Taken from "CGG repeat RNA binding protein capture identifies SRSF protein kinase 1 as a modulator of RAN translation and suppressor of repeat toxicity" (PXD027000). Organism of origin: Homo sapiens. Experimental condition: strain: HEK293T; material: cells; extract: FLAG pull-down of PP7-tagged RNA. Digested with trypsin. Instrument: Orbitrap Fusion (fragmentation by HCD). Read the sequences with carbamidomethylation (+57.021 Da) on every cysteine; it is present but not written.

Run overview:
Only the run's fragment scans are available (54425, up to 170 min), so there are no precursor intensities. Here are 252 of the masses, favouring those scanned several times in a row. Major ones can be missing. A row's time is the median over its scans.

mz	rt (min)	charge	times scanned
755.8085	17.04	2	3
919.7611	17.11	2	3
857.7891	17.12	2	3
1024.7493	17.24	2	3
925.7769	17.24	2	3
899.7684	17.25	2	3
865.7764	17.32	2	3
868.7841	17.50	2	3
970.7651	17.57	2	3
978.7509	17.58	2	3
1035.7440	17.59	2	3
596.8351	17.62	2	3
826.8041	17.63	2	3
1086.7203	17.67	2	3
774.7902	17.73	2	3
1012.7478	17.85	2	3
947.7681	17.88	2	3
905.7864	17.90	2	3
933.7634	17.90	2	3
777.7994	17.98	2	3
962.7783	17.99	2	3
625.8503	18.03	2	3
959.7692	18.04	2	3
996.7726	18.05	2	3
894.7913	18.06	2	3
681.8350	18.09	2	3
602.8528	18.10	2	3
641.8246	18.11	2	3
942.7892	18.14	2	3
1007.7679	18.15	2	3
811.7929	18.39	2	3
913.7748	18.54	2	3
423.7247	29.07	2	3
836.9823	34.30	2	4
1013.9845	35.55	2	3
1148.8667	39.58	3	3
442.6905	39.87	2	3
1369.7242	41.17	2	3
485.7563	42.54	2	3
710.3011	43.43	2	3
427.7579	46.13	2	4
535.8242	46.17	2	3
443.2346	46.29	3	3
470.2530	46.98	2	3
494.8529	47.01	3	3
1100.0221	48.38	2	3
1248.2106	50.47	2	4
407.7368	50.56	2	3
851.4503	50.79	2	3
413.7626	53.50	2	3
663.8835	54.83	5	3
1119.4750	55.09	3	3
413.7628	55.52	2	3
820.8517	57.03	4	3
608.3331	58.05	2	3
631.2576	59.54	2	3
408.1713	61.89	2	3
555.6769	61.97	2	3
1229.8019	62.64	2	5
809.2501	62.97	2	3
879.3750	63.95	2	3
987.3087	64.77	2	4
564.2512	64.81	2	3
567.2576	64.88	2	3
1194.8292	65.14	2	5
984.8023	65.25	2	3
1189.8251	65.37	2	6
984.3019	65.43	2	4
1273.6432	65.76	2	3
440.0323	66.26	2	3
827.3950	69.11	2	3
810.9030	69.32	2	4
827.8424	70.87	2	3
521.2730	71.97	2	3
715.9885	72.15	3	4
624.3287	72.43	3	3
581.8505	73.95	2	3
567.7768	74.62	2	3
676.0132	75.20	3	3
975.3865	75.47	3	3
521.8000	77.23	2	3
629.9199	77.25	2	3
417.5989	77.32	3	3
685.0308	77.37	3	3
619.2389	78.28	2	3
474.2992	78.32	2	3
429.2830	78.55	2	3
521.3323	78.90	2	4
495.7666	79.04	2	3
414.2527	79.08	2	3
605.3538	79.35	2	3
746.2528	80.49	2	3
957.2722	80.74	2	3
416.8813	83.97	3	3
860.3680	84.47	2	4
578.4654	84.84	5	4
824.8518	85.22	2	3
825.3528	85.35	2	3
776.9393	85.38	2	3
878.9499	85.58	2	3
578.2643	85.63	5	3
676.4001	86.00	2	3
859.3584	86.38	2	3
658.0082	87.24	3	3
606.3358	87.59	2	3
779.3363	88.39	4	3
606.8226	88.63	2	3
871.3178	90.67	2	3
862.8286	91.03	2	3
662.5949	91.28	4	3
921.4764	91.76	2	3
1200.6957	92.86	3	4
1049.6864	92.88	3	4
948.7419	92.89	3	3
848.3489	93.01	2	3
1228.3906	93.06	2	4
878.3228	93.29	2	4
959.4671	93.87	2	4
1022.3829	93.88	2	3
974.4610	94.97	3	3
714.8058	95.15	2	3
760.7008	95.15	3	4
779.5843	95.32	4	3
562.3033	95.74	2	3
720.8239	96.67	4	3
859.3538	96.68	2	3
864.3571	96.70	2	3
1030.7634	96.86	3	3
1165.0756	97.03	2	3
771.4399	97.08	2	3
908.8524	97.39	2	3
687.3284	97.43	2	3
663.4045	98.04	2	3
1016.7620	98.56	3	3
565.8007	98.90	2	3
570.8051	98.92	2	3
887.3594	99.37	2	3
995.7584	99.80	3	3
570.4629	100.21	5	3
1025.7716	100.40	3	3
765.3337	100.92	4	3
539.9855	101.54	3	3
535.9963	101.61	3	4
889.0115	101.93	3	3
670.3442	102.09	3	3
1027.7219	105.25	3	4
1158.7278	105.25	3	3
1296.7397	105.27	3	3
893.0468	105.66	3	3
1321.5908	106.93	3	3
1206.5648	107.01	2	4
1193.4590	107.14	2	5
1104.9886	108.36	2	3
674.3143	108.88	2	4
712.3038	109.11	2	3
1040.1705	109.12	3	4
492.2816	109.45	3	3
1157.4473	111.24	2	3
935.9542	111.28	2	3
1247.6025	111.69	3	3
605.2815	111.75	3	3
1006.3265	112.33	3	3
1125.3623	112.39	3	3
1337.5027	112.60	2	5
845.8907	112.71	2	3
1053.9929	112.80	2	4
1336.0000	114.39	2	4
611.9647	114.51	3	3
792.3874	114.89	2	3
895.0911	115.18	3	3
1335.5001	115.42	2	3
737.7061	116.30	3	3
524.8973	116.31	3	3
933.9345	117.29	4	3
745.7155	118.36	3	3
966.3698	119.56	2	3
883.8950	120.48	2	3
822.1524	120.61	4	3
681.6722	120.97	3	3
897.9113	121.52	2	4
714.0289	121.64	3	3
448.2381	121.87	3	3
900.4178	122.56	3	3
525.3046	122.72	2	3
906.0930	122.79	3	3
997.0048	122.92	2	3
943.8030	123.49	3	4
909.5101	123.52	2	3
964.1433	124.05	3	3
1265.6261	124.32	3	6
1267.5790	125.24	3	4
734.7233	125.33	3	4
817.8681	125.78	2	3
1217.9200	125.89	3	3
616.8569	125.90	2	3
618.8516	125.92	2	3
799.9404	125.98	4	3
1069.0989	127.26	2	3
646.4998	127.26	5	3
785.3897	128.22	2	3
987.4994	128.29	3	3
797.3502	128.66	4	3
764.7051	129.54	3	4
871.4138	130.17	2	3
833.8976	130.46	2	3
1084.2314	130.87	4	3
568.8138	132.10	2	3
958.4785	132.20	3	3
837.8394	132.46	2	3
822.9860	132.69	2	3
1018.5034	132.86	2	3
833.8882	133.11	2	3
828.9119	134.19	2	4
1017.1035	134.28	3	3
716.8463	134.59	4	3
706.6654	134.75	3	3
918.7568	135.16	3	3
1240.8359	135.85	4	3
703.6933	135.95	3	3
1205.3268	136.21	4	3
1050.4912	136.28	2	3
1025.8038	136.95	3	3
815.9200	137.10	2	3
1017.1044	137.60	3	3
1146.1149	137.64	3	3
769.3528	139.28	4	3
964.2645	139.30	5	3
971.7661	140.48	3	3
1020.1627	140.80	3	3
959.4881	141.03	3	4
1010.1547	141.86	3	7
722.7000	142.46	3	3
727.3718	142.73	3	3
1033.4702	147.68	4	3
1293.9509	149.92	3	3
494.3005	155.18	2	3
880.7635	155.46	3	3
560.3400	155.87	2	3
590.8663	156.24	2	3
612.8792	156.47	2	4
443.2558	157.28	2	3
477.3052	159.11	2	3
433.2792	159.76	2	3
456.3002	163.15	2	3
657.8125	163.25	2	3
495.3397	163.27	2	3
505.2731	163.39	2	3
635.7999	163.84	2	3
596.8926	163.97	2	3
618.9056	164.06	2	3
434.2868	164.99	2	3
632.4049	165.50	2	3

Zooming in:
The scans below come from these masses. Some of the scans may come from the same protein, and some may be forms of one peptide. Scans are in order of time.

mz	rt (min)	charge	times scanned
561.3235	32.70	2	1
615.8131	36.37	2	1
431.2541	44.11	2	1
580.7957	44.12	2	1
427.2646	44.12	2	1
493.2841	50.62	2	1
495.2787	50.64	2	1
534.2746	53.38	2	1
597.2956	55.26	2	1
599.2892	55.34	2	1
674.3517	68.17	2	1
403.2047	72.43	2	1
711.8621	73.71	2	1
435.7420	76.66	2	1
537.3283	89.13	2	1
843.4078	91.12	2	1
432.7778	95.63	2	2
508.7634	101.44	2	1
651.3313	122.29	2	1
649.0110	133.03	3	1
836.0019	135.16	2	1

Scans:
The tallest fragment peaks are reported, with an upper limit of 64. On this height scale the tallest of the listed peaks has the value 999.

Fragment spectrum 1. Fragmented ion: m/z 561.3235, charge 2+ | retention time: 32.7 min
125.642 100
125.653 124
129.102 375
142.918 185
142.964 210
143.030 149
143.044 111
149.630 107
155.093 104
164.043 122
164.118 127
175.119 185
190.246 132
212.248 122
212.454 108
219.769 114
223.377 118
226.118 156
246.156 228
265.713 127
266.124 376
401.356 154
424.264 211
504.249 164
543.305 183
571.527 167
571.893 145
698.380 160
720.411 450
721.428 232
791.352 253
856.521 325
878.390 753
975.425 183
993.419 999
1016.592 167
Peak annotations: [(720.411, "y8"), (266.124, "b2"), (856.521, "y9"), (424.264, "y4"), (698.380, "b7")]
Assignment: HQK(+8)PAGAPATK(+8) 55%

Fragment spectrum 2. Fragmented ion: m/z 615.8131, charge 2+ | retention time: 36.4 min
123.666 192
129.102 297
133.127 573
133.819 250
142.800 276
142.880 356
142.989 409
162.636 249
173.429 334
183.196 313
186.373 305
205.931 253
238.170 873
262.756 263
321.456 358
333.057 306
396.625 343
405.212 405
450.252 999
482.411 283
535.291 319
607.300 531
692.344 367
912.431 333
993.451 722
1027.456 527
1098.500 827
Peak annotations: [(450.252, "y4"), (238.170, "y2"), (1098.500, "y10"), (993.451, "b9"), (133.127, "y1-H2O"), (607.300, "p-NH3++"), (1027.456, "y9"), (692.344, "y6"), (912.431, "y8")]
Assignment: K(+4)ADGYNQPDSK(+4) 99%

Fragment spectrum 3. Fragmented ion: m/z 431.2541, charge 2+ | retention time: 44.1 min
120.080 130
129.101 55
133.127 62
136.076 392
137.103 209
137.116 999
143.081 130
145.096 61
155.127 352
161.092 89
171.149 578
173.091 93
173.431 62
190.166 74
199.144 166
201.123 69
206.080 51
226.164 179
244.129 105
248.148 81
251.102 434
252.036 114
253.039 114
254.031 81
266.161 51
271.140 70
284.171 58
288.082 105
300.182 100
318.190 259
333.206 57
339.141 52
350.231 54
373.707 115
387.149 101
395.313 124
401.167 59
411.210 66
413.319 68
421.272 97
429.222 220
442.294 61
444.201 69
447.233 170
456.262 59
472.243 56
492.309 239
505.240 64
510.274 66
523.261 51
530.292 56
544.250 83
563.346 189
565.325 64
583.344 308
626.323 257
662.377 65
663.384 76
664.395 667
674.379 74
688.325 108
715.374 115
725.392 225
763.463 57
Peak annotations: [(137.116, "y1-H2O"), (155.127, "y1"), (626.323, "y6"), (725.392, "y7"), (226.164, "y2"), (523.261, "b5")]
Assignment: K(+8)VGDDIAK(+8) 80%

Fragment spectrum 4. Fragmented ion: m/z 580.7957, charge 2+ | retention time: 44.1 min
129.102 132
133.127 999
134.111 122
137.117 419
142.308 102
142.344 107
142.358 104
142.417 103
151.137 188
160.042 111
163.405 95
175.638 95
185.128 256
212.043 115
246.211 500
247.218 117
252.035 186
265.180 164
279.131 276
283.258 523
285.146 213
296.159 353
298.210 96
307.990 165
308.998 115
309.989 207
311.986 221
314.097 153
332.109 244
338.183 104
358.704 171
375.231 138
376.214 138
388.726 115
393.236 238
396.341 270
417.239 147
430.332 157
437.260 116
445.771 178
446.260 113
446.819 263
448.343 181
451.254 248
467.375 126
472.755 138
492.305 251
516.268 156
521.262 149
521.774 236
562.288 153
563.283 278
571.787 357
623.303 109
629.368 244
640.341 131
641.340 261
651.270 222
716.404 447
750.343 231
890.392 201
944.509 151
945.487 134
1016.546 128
Peak annotations: [(133.127, "y1-H2O"), (716.404, "y6"), (571.787, "p-H2O++"), (492.305, "y4"), (332.109, "b3"), (629.368, "y5"), (393.236, "y3"), (750.343, "b7-H2O"), (651.270, "b6-H2O"), (151.137, "y1"), (358.704, "y6++"), (265.180, "y2"), (516.268, "y9++"), (314.097, "b3-H2O"), (944.509, "y8"), (376.214, "y3-NH3"), (472.755, "y8++"), (134.111, "y1-NH3"), (338.183, "LSH internal")]
Assignment: ESDLSHVQNK(+4) 99%

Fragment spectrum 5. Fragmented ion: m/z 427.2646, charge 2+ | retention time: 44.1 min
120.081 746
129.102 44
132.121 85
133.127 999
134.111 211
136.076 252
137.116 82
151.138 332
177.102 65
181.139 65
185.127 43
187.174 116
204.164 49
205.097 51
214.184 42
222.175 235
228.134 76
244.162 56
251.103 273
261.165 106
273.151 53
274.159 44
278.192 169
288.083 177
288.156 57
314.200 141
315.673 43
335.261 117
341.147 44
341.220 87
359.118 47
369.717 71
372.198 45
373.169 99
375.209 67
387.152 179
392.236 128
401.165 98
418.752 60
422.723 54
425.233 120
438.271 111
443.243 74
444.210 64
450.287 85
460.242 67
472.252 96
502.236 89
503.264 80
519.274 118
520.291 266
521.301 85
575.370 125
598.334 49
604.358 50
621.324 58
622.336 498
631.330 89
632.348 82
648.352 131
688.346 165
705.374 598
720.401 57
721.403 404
Peak annotations: [(133.127, "y1-H2O"), (622.336, "y6"), (721.403, "y7"), (151.138, "y1"), (222.175, "y2"), (134.111, "y1-NH3"), (387.152, "VGDD internal"), (288.083, "GDD internal"), (519.274, "b5"), (335.261, "y3"), (401.165, "GDDI internal"), (450.287, "y4"), (418.752, "p-NH3++"), (204.164, "y2-H2O"), (214.184, "b2-H2O")]
Assignment: K(+4)VGDDIAK(+4) 99%

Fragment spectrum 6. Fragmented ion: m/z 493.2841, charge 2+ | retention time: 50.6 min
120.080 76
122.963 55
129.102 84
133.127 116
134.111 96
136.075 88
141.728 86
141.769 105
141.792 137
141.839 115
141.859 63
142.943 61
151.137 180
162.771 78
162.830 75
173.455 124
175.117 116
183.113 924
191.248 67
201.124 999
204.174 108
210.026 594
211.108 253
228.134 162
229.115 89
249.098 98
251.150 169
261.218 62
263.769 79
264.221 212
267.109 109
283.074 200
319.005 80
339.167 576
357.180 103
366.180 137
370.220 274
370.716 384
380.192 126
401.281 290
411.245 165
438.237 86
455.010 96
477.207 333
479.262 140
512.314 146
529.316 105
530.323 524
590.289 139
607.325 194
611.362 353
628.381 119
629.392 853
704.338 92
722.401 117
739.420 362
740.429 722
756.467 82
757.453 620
Peak annotations: [(201.124, "a2"), (629.392, "y5"), (740.429, "y6-NH3"), (757.453, "y6"), (339.167, "b3-H2O"), (530.323, "y4"), (370.716, "y6-NH3++"), (401.281, "y3"), (370.220, "y6-H2O++"), (211.108, "b2-H2O"), (264.221, "y2"), (151.137, "y1"), (251.150, "HI internal"), (228.134, "VQ internal"), (512.314, "y4-H2O"), (479.262, "VEHI internal"), (366.180, "VEH internal"), (380.192, "EHI internal"), (133.127, "y1-H2O"), (267.109, "EH internal"), (357.180, "b3"), (249.098, "EH-H2O internal"), (134.111, "y1-NH3"), (704.338, "b6-H2O"), (229.115, "b2"), (438.237, "b4-H2O")]
Assignment: EVQVEHIK(+4) 99%

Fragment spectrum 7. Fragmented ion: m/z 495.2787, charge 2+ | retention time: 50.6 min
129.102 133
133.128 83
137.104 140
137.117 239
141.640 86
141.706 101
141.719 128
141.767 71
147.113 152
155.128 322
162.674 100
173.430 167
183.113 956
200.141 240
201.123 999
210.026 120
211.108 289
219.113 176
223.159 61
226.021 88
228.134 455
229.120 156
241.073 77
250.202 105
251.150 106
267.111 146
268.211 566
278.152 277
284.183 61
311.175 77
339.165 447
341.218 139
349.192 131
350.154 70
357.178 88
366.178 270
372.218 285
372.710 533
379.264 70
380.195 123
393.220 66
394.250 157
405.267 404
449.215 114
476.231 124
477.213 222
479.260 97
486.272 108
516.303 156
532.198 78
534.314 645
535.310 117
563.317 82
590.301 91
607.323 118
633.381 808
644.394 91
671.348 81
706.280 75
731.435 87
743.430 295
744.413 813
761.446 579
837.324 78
Against scan 6, the neutral mass is about 3.99 Da heavier. The peaks in common include that scan's b2 and b3. Moved by the same mass: that scan's y1 to 155.128, y2 to 268.211, y3 to 405.267, y4 to 534.314, y5 to 633.381.
Peak annotations: [(201.123, "a2"), (744.413, "y6-NH3"), (633.381, "y5"), (534.314, "y4"), (761.446, "y6"), (268.211, "y2"), (372.710, "y6-NH3++"), (228.134, "VQ internal"), (339.165, "b3-H2O"), (405.267, "y3"), (155.128, "y1"), (743.430, "y6-H2O"), (211.108, "b2-H2O"), (372.218, "y6-H2O++"), (366.178, "VEH internal"), (200.141, "VQ-CO internal"), (137.117, "y1-H2O"), (516.303, "y4-H2O"), (229.120, "b2"), (267.111, "EH internal"), (380.195, "EHI internal"), (486.272, "p-H2O++"), (251.150, "HI internal"), (250.202, "y2-H2O"), (479.260, "VEHI internal"), (357.178, "b3")]
Assignment: EVQVEHIK(+8) 99%

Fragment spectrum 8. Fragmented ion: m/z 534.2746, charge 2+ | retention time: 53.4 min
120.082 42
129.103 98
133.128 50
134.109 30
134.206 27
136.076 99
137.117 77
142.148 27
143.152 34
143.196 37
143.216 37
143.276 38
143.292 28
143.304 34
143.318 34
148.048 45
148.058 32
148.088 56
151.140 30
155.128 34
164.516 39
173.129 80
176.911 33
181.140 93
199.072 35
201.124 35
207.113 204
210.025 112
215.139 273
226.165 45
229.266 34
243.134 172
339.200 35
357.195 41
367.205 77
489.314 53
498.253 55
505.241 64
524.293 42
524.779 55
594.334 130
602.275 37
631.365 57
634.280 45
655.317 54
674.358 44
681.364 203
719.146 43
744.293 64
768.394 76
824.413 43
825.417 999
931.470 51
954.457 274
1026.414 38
Peak annotations: [(825.417, "y9"), (954.457, "y10"), (215.139, "a2"), (681.364, "y7"), (243.134, "b2"), (594.334, "y6"), (181.140, "y1"), (367.205, "y3"), (768.394, "y8")]
Assignment: LEGSSGGIGER(+6) 99%

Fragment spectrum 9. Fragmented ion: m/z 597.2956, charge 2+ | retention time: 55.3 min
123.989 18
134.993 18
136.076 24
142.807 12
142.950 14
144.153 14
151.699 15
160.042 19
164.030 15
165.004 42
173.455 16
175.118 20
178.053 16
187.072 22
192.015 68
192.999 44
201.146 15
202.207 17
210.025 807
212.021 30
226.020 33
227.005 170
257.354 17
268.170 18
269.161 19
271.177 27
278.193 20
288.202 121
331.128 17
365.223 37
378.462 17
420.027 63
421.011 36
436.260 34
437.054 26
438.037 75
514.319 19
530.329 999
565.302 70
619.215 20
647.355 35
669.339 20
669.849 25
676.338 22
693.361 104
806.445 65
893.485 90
Peak annotations: [(693.361, "y6"), (893.485, "y8"), (565.302, "y5"), (806.445, "y7"), (365.223, "y3"), (436.260, "y4"), (676.338, "y6-NH3"), (278.193, "y2")]
Assignment: GGGESLQEASPR(+6) 90%

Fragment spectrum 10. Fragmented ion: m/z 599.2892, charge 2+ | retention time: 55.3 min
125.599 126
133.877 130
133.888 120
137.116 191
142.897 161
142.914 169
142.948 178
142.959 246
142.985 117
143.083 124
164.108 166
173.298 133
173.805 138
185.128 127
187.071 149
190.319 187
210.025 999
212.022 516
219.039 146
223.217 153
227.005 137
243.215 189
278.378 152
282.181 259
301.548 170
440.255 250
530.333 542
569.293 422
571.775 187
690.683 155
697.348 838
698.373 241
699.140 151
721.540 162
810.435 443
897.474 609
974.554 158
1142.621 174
Compared with scan 9, the neutral mass is about 3.99 Da heavier. Shifted by that mass: that scan's y2 to 282.181, y4 to 440.255, y5 to 569.293, y6 to 697.348, y7 to 810.435.
Peak annotations: [(697.348, "y6"), (897.474, "y8"), (810.435, "y7"), (569.293, "y5"), (282.181, "y2"), (440.255, "y4"), (185.128, "y1")]
Assignment: GGGESLQEASPR(+10) 99%

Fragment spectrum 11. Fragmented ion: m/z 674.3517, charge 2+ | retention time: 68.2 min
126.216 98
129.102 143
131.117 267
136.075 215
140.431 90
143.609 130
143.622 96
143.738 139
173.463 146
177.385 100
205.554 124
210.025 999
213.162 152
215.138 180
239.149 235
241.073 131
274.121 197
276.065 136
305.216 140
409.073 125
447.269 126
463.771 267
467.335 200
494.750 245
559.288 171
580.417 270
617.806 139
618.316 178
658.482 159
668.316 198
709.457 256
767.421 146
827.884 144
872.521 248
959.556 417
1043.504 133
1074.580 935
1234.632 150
Peak annotations: [(1074.580, "y9"), (959.556, "y8"), (580.417, "y5"), (709.457, "y6"), (872.521, "y7"), (136.075, "imm Y"), (467.335, "y4"), (274.121, "b2"), (1234.632, "y10"), (305.216, "y3"), (617.806, "y10++"), (276.065, "CD internal"), (1043.504, "b8")]
Assignment: LCDSYEIR(+6)PGK(+4) 99%

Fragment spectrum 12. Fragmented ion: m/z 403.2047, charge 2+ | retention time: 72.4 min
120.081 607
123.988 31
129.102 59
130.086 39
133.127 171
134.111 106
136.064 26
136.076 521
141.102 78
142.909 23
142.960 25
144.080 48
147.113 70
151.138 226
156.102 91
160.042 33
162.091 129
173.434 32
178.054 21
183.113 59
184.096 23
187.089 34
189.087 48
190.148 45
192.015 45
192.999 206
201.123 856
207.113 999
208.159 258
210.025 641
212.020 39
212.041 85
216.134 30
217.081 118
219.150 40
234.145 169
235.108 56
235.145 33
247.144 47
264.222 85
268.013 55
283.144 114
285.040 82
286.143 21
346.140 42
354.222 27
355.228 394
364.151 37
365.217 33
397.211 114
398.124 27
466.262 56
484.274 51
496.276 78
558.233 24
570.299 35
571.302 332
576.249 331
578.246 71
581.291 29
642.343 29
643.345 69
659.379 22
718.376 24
Peak annotations: [(207.113, "a2"), (120.081, "imm F"), (355.228, "y3"), (571.302, "y5"), (208.159, "y2"), (151.138, "y1"), (133.127, "y1-H2O"), (134.111, "y1-NH3"), (235.108, "b2"), (466.262, "y4-H2O"), (484.274, "y4"), (190.148, "y2-H2O"), (346.140, "FSE-H2O internal"), (364.151, "FSE internal"), (718.376, "y6")]
Assignment: SFSEFGK(+4) 99%

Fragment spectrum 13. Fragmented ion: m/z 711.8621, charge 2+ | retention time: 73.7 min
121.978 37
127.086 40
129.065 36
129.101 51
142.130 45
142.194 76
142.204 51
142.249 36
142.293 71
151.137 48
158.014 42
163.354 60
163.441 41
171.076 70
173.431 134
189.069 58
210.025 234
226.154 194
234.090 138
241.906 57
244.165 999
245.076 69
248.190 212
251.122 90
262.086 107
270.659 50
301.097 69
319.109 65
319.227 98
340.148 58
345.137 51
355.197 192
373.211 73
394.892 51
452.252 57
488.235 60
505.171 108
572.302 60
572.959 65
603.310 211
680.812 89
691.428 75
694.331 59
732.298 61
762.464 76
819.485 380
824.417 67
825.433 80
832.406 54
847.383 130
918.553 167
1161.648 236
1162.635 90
Peak annotations: [(819.485, "y9"), (1161.648, "y13"), (248.190, "y2"), (918.553, "y10"), (234.090, "a2"), (505.171, "b5"), (262.086, "b2"), (319.227, "y3"), (762.464, "y8"), (691.428, "y7"), (373.211, "TSAL internal"), (301.097, "b3-H2O"), (319.109, "b3"), (732.298, "b8"), (345.137, "TGGE internal"), (151.137, "y1")]
Assignment: CTGGEVGATSALAPK(+4) 99%

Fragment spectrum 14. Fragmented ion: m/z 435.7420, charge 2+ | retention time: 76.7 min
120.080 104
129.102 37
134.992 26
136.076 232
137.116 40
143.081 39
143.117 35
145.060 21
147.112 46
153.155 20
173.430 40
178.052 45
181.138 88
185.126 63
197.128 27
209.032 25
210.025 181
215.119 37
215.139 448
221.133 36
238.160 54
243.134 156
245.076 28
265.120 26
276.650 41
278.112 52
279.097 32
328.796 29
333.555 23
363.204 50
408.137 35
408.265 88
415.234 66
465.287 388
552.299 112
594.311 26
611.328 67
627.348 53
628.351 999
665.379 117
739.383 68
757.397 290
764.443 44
Peak annotations: [(628.351, "y6"), (215.139, "a2"), (465.287, "y5"), (757.397, "y7"), (136.076, "imm Y"), (243.134, "b2"), (408.265, "y4"), (181.138, "y1"), (739.383, "y7-H2O"), (611.328, "y6-NH3"), (238.160, "y2"), (278.112, "YGG internal"), (221.133, "y2-NH3")]
Assignment: LEYGGLGR(+6) 99%

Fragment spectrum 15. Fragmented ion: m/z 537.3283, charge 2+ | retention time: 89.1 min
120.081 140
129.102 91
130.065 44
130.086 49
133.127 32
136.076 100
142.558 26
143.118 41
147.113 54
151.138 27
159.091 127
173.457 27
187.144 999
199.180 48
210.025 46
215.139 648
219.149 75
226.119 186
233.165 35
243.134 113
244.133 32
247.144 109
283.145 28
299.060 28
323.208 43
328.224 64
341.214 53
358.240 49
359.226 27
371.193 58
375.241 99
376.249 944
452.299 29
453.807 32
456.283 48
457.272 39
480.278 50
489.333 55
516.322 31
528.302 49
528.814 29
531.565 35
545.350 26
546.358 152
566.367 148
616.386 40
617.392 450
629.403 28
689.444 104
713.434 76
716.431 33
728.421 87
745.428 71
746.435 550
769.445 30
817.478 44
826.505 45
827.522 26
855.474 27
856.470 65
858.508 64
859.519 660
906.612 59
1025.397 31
Peak annotations: [(187.144, "a2"), (376.249, "y3"), (859.519, "y8"), (215.139, "b2"), (746.435, "y7"), (617.392, "y6"), (226.119, "PQ internal"), (546.358, "y5"), (243.134, "IE internal"), (728.421, "y7-H2O"), (328.224, "b3"), (371.193, "IEAG internal"), (489.333, "y4"), (358.240, "y3-H2O"), (528.302, "b5"), (133.127, "y1-H2O"), (528.814, "p-NH3++"), (151.138, "y1"), (359.226, "y3-NH3")]
Assignment: TLIEAGLPQK(+4) 99%

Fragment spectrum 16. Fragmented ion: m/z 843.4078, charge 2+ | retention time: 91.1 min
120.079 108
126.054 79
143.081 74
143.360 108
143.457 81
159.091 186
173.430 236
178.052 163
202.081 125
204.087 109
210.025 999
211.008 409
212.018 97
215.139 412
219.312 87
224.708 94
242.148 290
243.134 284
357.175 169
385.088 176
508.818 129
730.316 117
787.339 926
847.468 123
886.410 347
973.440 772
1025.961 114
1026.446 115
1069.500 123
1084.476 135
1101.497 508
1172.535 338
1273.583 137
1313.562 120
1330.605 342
Peak annotations: [(787.339, "y7"), (973.440, "y9"), (1101.497, "y10"), (215.139, "a2"), (886.410, "y8"), (1330.605, "y13"), (1172.535, "y11"), (242.148, "y2"), (243.134, "b2"), (357.175, "y3"), (1273.583, "y12"), (1084.476, "y10-NH3"), (730.316, "y6")]
Assignment: EILGTAQSVGCNVDGR(+10) 99%

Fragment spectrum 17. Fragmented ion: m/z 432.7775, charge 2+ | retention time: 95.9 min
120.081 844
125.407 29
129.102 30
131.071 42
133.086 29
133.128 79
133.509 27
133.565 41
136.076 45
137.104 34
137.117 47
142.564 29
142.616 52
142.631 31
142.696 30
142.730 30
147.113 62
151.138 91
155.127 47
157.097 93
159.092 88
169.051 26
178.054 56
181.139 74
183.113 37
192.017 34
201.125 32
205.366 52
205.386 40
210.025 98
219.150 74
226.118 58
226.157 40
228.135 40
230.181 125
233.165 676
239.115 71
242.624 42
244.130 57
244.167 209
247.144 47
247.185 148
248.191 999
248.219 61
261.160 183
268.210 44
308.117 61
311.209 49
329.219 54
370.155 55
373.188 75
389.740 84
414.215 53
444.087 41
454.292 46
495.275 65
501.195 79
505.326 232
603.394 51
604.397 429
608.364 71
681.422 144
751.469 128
Peak annotations: [(248.191, "y2"), (120.081, "imm F"), (233.165, "a2"), (604.397, "y6"), (505.326, "y5"), (261.160, "b2"), (751.469, "y7"), (230.181, "y2-H2O"), (157.097, "VG internal"), (151.138, "y1"), (133.128, "y1-H2O"), (219.150, "FV-CO internal"), (226.118, "VGS-H2O internal"), (244.130, "VGS internal"), (247.144, "FV internal"), (183.113, "SI-H2O internal"), (201.125, "SI internal"), (129.102, "VG-CO internal")]
Assignment: LFVGSIPK(+4) 99%

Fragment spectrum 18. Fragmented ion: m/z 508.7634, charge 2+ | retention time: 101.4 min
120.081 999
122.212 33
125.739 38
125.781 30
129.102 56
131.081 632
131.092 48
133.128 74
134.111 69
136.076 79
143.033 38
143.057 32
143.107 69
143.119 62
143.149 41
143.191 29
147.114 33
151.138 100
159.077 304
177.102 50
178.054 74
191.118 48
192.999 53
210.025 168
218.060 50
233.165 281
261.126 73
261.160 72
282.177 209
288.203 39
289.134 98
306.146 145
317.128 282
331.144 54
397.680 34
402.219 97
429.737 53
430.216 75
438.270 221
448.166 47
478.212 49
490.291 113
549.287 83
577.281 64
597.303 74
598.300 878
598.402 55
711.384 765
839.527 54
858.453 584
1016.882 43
Peak annotations: [(120.081, "imm F"), (598.300, "y5"), (711.384, "y6"), (131.081, "a2"), (858.453, "y7"), (159.077, "b2"), (317.128, "CGV internal"), (233.165, "FL-CO internal"), (438.270, "y4"), (282.177, "y2"), (306.146, "b3"), (151.138, "y1"), (430.216, "LCGV internal"), (133.128, "y1-H2O"), (261.160, "FL internal"), (134.111, "y1-NH3"), (331.144, "LCG internal"), (429.737, "y7++"), (218.060, "CG internal"), (478.212, "FLCG internal"), (448.166, "CGVM internal")]
Assignment: SAFLCGVMK(+4) 99%

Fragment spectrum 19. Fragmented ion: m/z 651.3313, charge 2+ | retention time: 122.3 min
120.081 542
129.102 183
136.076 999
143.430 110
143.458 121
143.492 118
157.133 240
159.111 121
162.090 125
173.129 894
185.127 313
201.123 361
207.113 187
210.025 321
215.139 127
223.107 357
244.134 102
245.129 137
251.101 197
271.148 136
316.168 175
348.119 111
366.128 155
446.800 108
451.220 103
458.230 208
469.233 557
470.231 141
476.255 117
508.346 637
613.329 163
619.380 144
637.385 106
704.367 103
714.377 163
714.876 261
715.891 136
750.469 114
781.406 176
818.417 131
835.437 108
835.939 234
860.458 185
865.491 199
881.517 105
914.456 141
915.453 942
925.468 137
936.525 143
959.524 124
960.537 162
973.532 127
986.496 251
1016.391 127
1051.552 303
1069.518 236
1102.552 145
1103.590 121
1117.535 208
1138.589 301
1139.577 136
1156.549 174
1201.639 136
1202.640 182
Peak annotations: [(915.453, "y8"), (120.081, "imm F"), (185.127, "b2"), (986.496, "y9"), (157.133, "a2"), (1117.535, "b11"), (458.230, "y8++"), (316.168, "b3"), (818.417, "y7"), (476.255, "y4"), (704.367, "y6")]
Assignment: ALMAPNLDSFGR(+10) 99%

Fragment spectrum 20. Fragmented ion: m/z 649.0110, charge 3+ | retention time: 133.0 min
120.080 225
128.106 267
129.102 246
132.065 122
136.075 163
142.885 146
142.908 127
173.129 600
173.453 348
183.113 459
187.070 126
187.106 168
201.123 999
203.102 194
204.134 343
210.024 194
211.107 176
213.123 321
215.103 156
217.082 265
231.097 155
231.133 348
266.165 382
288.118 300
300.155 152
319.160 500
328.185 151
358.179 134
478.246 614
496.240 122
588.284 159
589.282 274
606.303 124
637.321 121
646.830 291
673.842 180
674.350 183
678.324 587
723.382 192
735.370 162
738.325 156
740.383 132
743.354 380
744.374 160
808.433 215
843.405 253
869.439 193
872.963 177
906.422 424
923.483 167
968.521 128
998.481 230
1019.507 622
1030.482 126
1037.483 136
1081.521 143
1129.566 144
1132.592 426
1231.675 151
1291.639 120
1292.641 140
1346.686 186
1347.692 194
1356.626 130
Peak annotations: [(201.123, "b2"), (1019.507, "y8"), (478.246, "y4"), (173.129, "a2"), (183.113, "b2-H2O"), (1132.592, "y9"), (906.422, "y7"), (266.165, "y2"), (743.354, "y6"), (288.118, "TEG internal"), (589.282, "y5-NH3"), (808.433, "y14++"), (203.102, "TE-CO internal"), (1347.692, "y11 iso1"), (723.382, "y12++"), (1346.686, "y11"), (674.350, "y11++ iso1"), (673.842, "y11++"), (872.963, "y15++"), (187.106, "VD-CO internal"), (923.483, "y16++"), (136.075, "imm Y"), (588.284, "y5-H2O"), (215.103, "VD internal"), (231.097, "TE internal"), (300.155, "EGL internal"), (328.185, "LVD internal"), (1231.675, "y10"), (187.070, "EG internal"), (606.303, "y5")]
Assignment: VTEGLVDVILYHQPDDK(+4) 99%

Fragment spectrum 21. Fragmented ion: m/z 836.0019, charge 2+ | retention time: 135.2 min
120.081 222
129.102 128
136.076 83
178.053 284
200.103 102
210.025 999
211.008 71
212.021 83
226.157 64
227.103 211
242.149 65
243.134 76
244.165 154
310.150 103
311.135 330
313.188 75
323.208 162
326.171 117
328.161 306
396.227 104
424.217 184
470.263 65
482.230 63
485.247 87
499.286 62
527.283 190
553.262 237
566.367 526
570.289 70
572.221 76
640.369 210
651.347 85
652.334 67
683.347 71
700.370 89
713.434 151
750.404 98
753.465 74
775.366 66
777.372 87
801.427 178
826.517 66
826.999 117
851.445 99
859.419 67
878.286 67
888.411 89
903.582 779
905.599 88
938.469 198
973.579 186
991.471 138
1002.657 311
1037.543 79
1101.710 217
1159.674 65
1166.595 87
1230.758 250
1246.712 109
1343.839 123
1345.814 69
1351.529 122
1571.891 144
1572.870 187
Peak annotations: [(903.582, "y9"), (311.135, "b3-NH3"), (1002.657, "y10"), (328.161, "b3"), (1230.758, "y12"), (553.262, "b5-NH3"), (1101.710, "y11"), (527.283, "PSASAL internal"), (424.217, "b4-NH3"), (1343.839, "y13"), (826.999, "p-H2O++"), (310.150, "b3-H2O"), (200.103, "b2"), (651.347, "b6-H2O"), (313.188, "AQI internal"), (570.289, "b5"), (652.334, "b6-NH3"), (470.263, "QIEV internal")]
Assignment: QAQIEVVPSASALIIK(+4) 90%

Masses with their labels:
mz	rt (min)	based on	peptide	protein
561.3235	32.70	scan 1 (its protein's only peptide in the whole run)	HQK(+8)PAGAPATK(+8) (uncertain)	SRP72, if the peptide is right (rests on one peptide)
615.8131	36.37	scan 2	K(+4)ADGYNQPDSK(+4)	HNRNPR (or a close relative)
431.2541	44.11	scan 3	K(+8)VGDDIAK(+8) (uncertain)	RPL12, if the peptide is right
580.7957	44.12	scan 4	ESDLSHVQNK(+4)	HNRNPR
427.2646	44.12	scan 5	K(+4)VGDDIAK(+4)	RPL12
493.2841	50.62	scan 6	EVQVEHIK(+4)	CMBL
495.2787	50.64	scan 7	EVQVEHIK(+8)	CMBL
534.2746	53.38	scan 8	LEGSSGGIGER(+6)	PAXBP1
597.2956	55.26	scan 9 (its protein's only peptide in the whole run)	GGGESLQEASPR(+6)	RBM10 (rests on one peptide)
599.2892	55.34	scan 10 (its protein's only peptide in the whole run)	GGGESLQEASPR(+10)	RBM10 (rests on one peptide)
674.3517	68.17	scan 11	LCDSYEIR(+6)PGK(+4)	HNRNPR
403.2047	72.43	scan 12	SFSEFGK(+4)	HNRNPR
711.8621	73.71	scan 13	CTGGEVGATSALAPK(+4)	RPL12
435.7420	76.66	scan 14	LEYGGLGR(+6)	CMBL
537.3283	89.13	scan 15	TLIEAGLPQK(+4)	HNRNPR
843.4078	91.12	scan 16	EILGTAQSVGCNVDGR(+10)	RPL12
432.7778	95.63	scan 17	LFVGSIPK(+4)	HNRNPR (or a close relative)
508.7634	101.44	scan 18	SAFLCGVMK(+4)	HNRNPR (or a close relative)
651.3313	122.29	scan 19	ALMAPNLDSFGR(+10)	PAXBP1
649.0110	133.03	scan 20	VTEGLVDVILYHQPDDK(+4)	HNRNPR
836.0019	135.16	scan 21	QAQIEVVPSASALIIK(+4)	RPL12

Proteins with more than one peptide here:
- Scans 2, 4, 11, 12, 15, 17, 18 and 20: 8 peptides of Heterogeneous nuclear ribonucleoprotein R (HNRNPR, O43390). These scans cover residues 32-41, 85-103, 225-235, 248-255, 269-285, 360-366 and 574-584 of its 633 residues. 3 of the peptides could also come from a close relative.
- Scans 5, 13, 16 and 21: 4 peptides of Large ribosomal subunit protein uL11 (RPL12, P30050). These scans cover residues 17-31, 41-48, 68-83 and 131-146 of its 165 residues. Scan 3 may belong here too.
- Scans 6, 7 and 14: 2 peptides of Carboxymethylenebutenolidase homolog (CMBL, Q96DG6). These scans cover residues 16-31 of its 245 residues.
- Scans 8 and 19: 2 peptides of PAX3- and PAX7-binding protein 1 (PAXBP1, Q9Y5B6). These scans cover residues 430-440 and 505-516 of its 917 residues.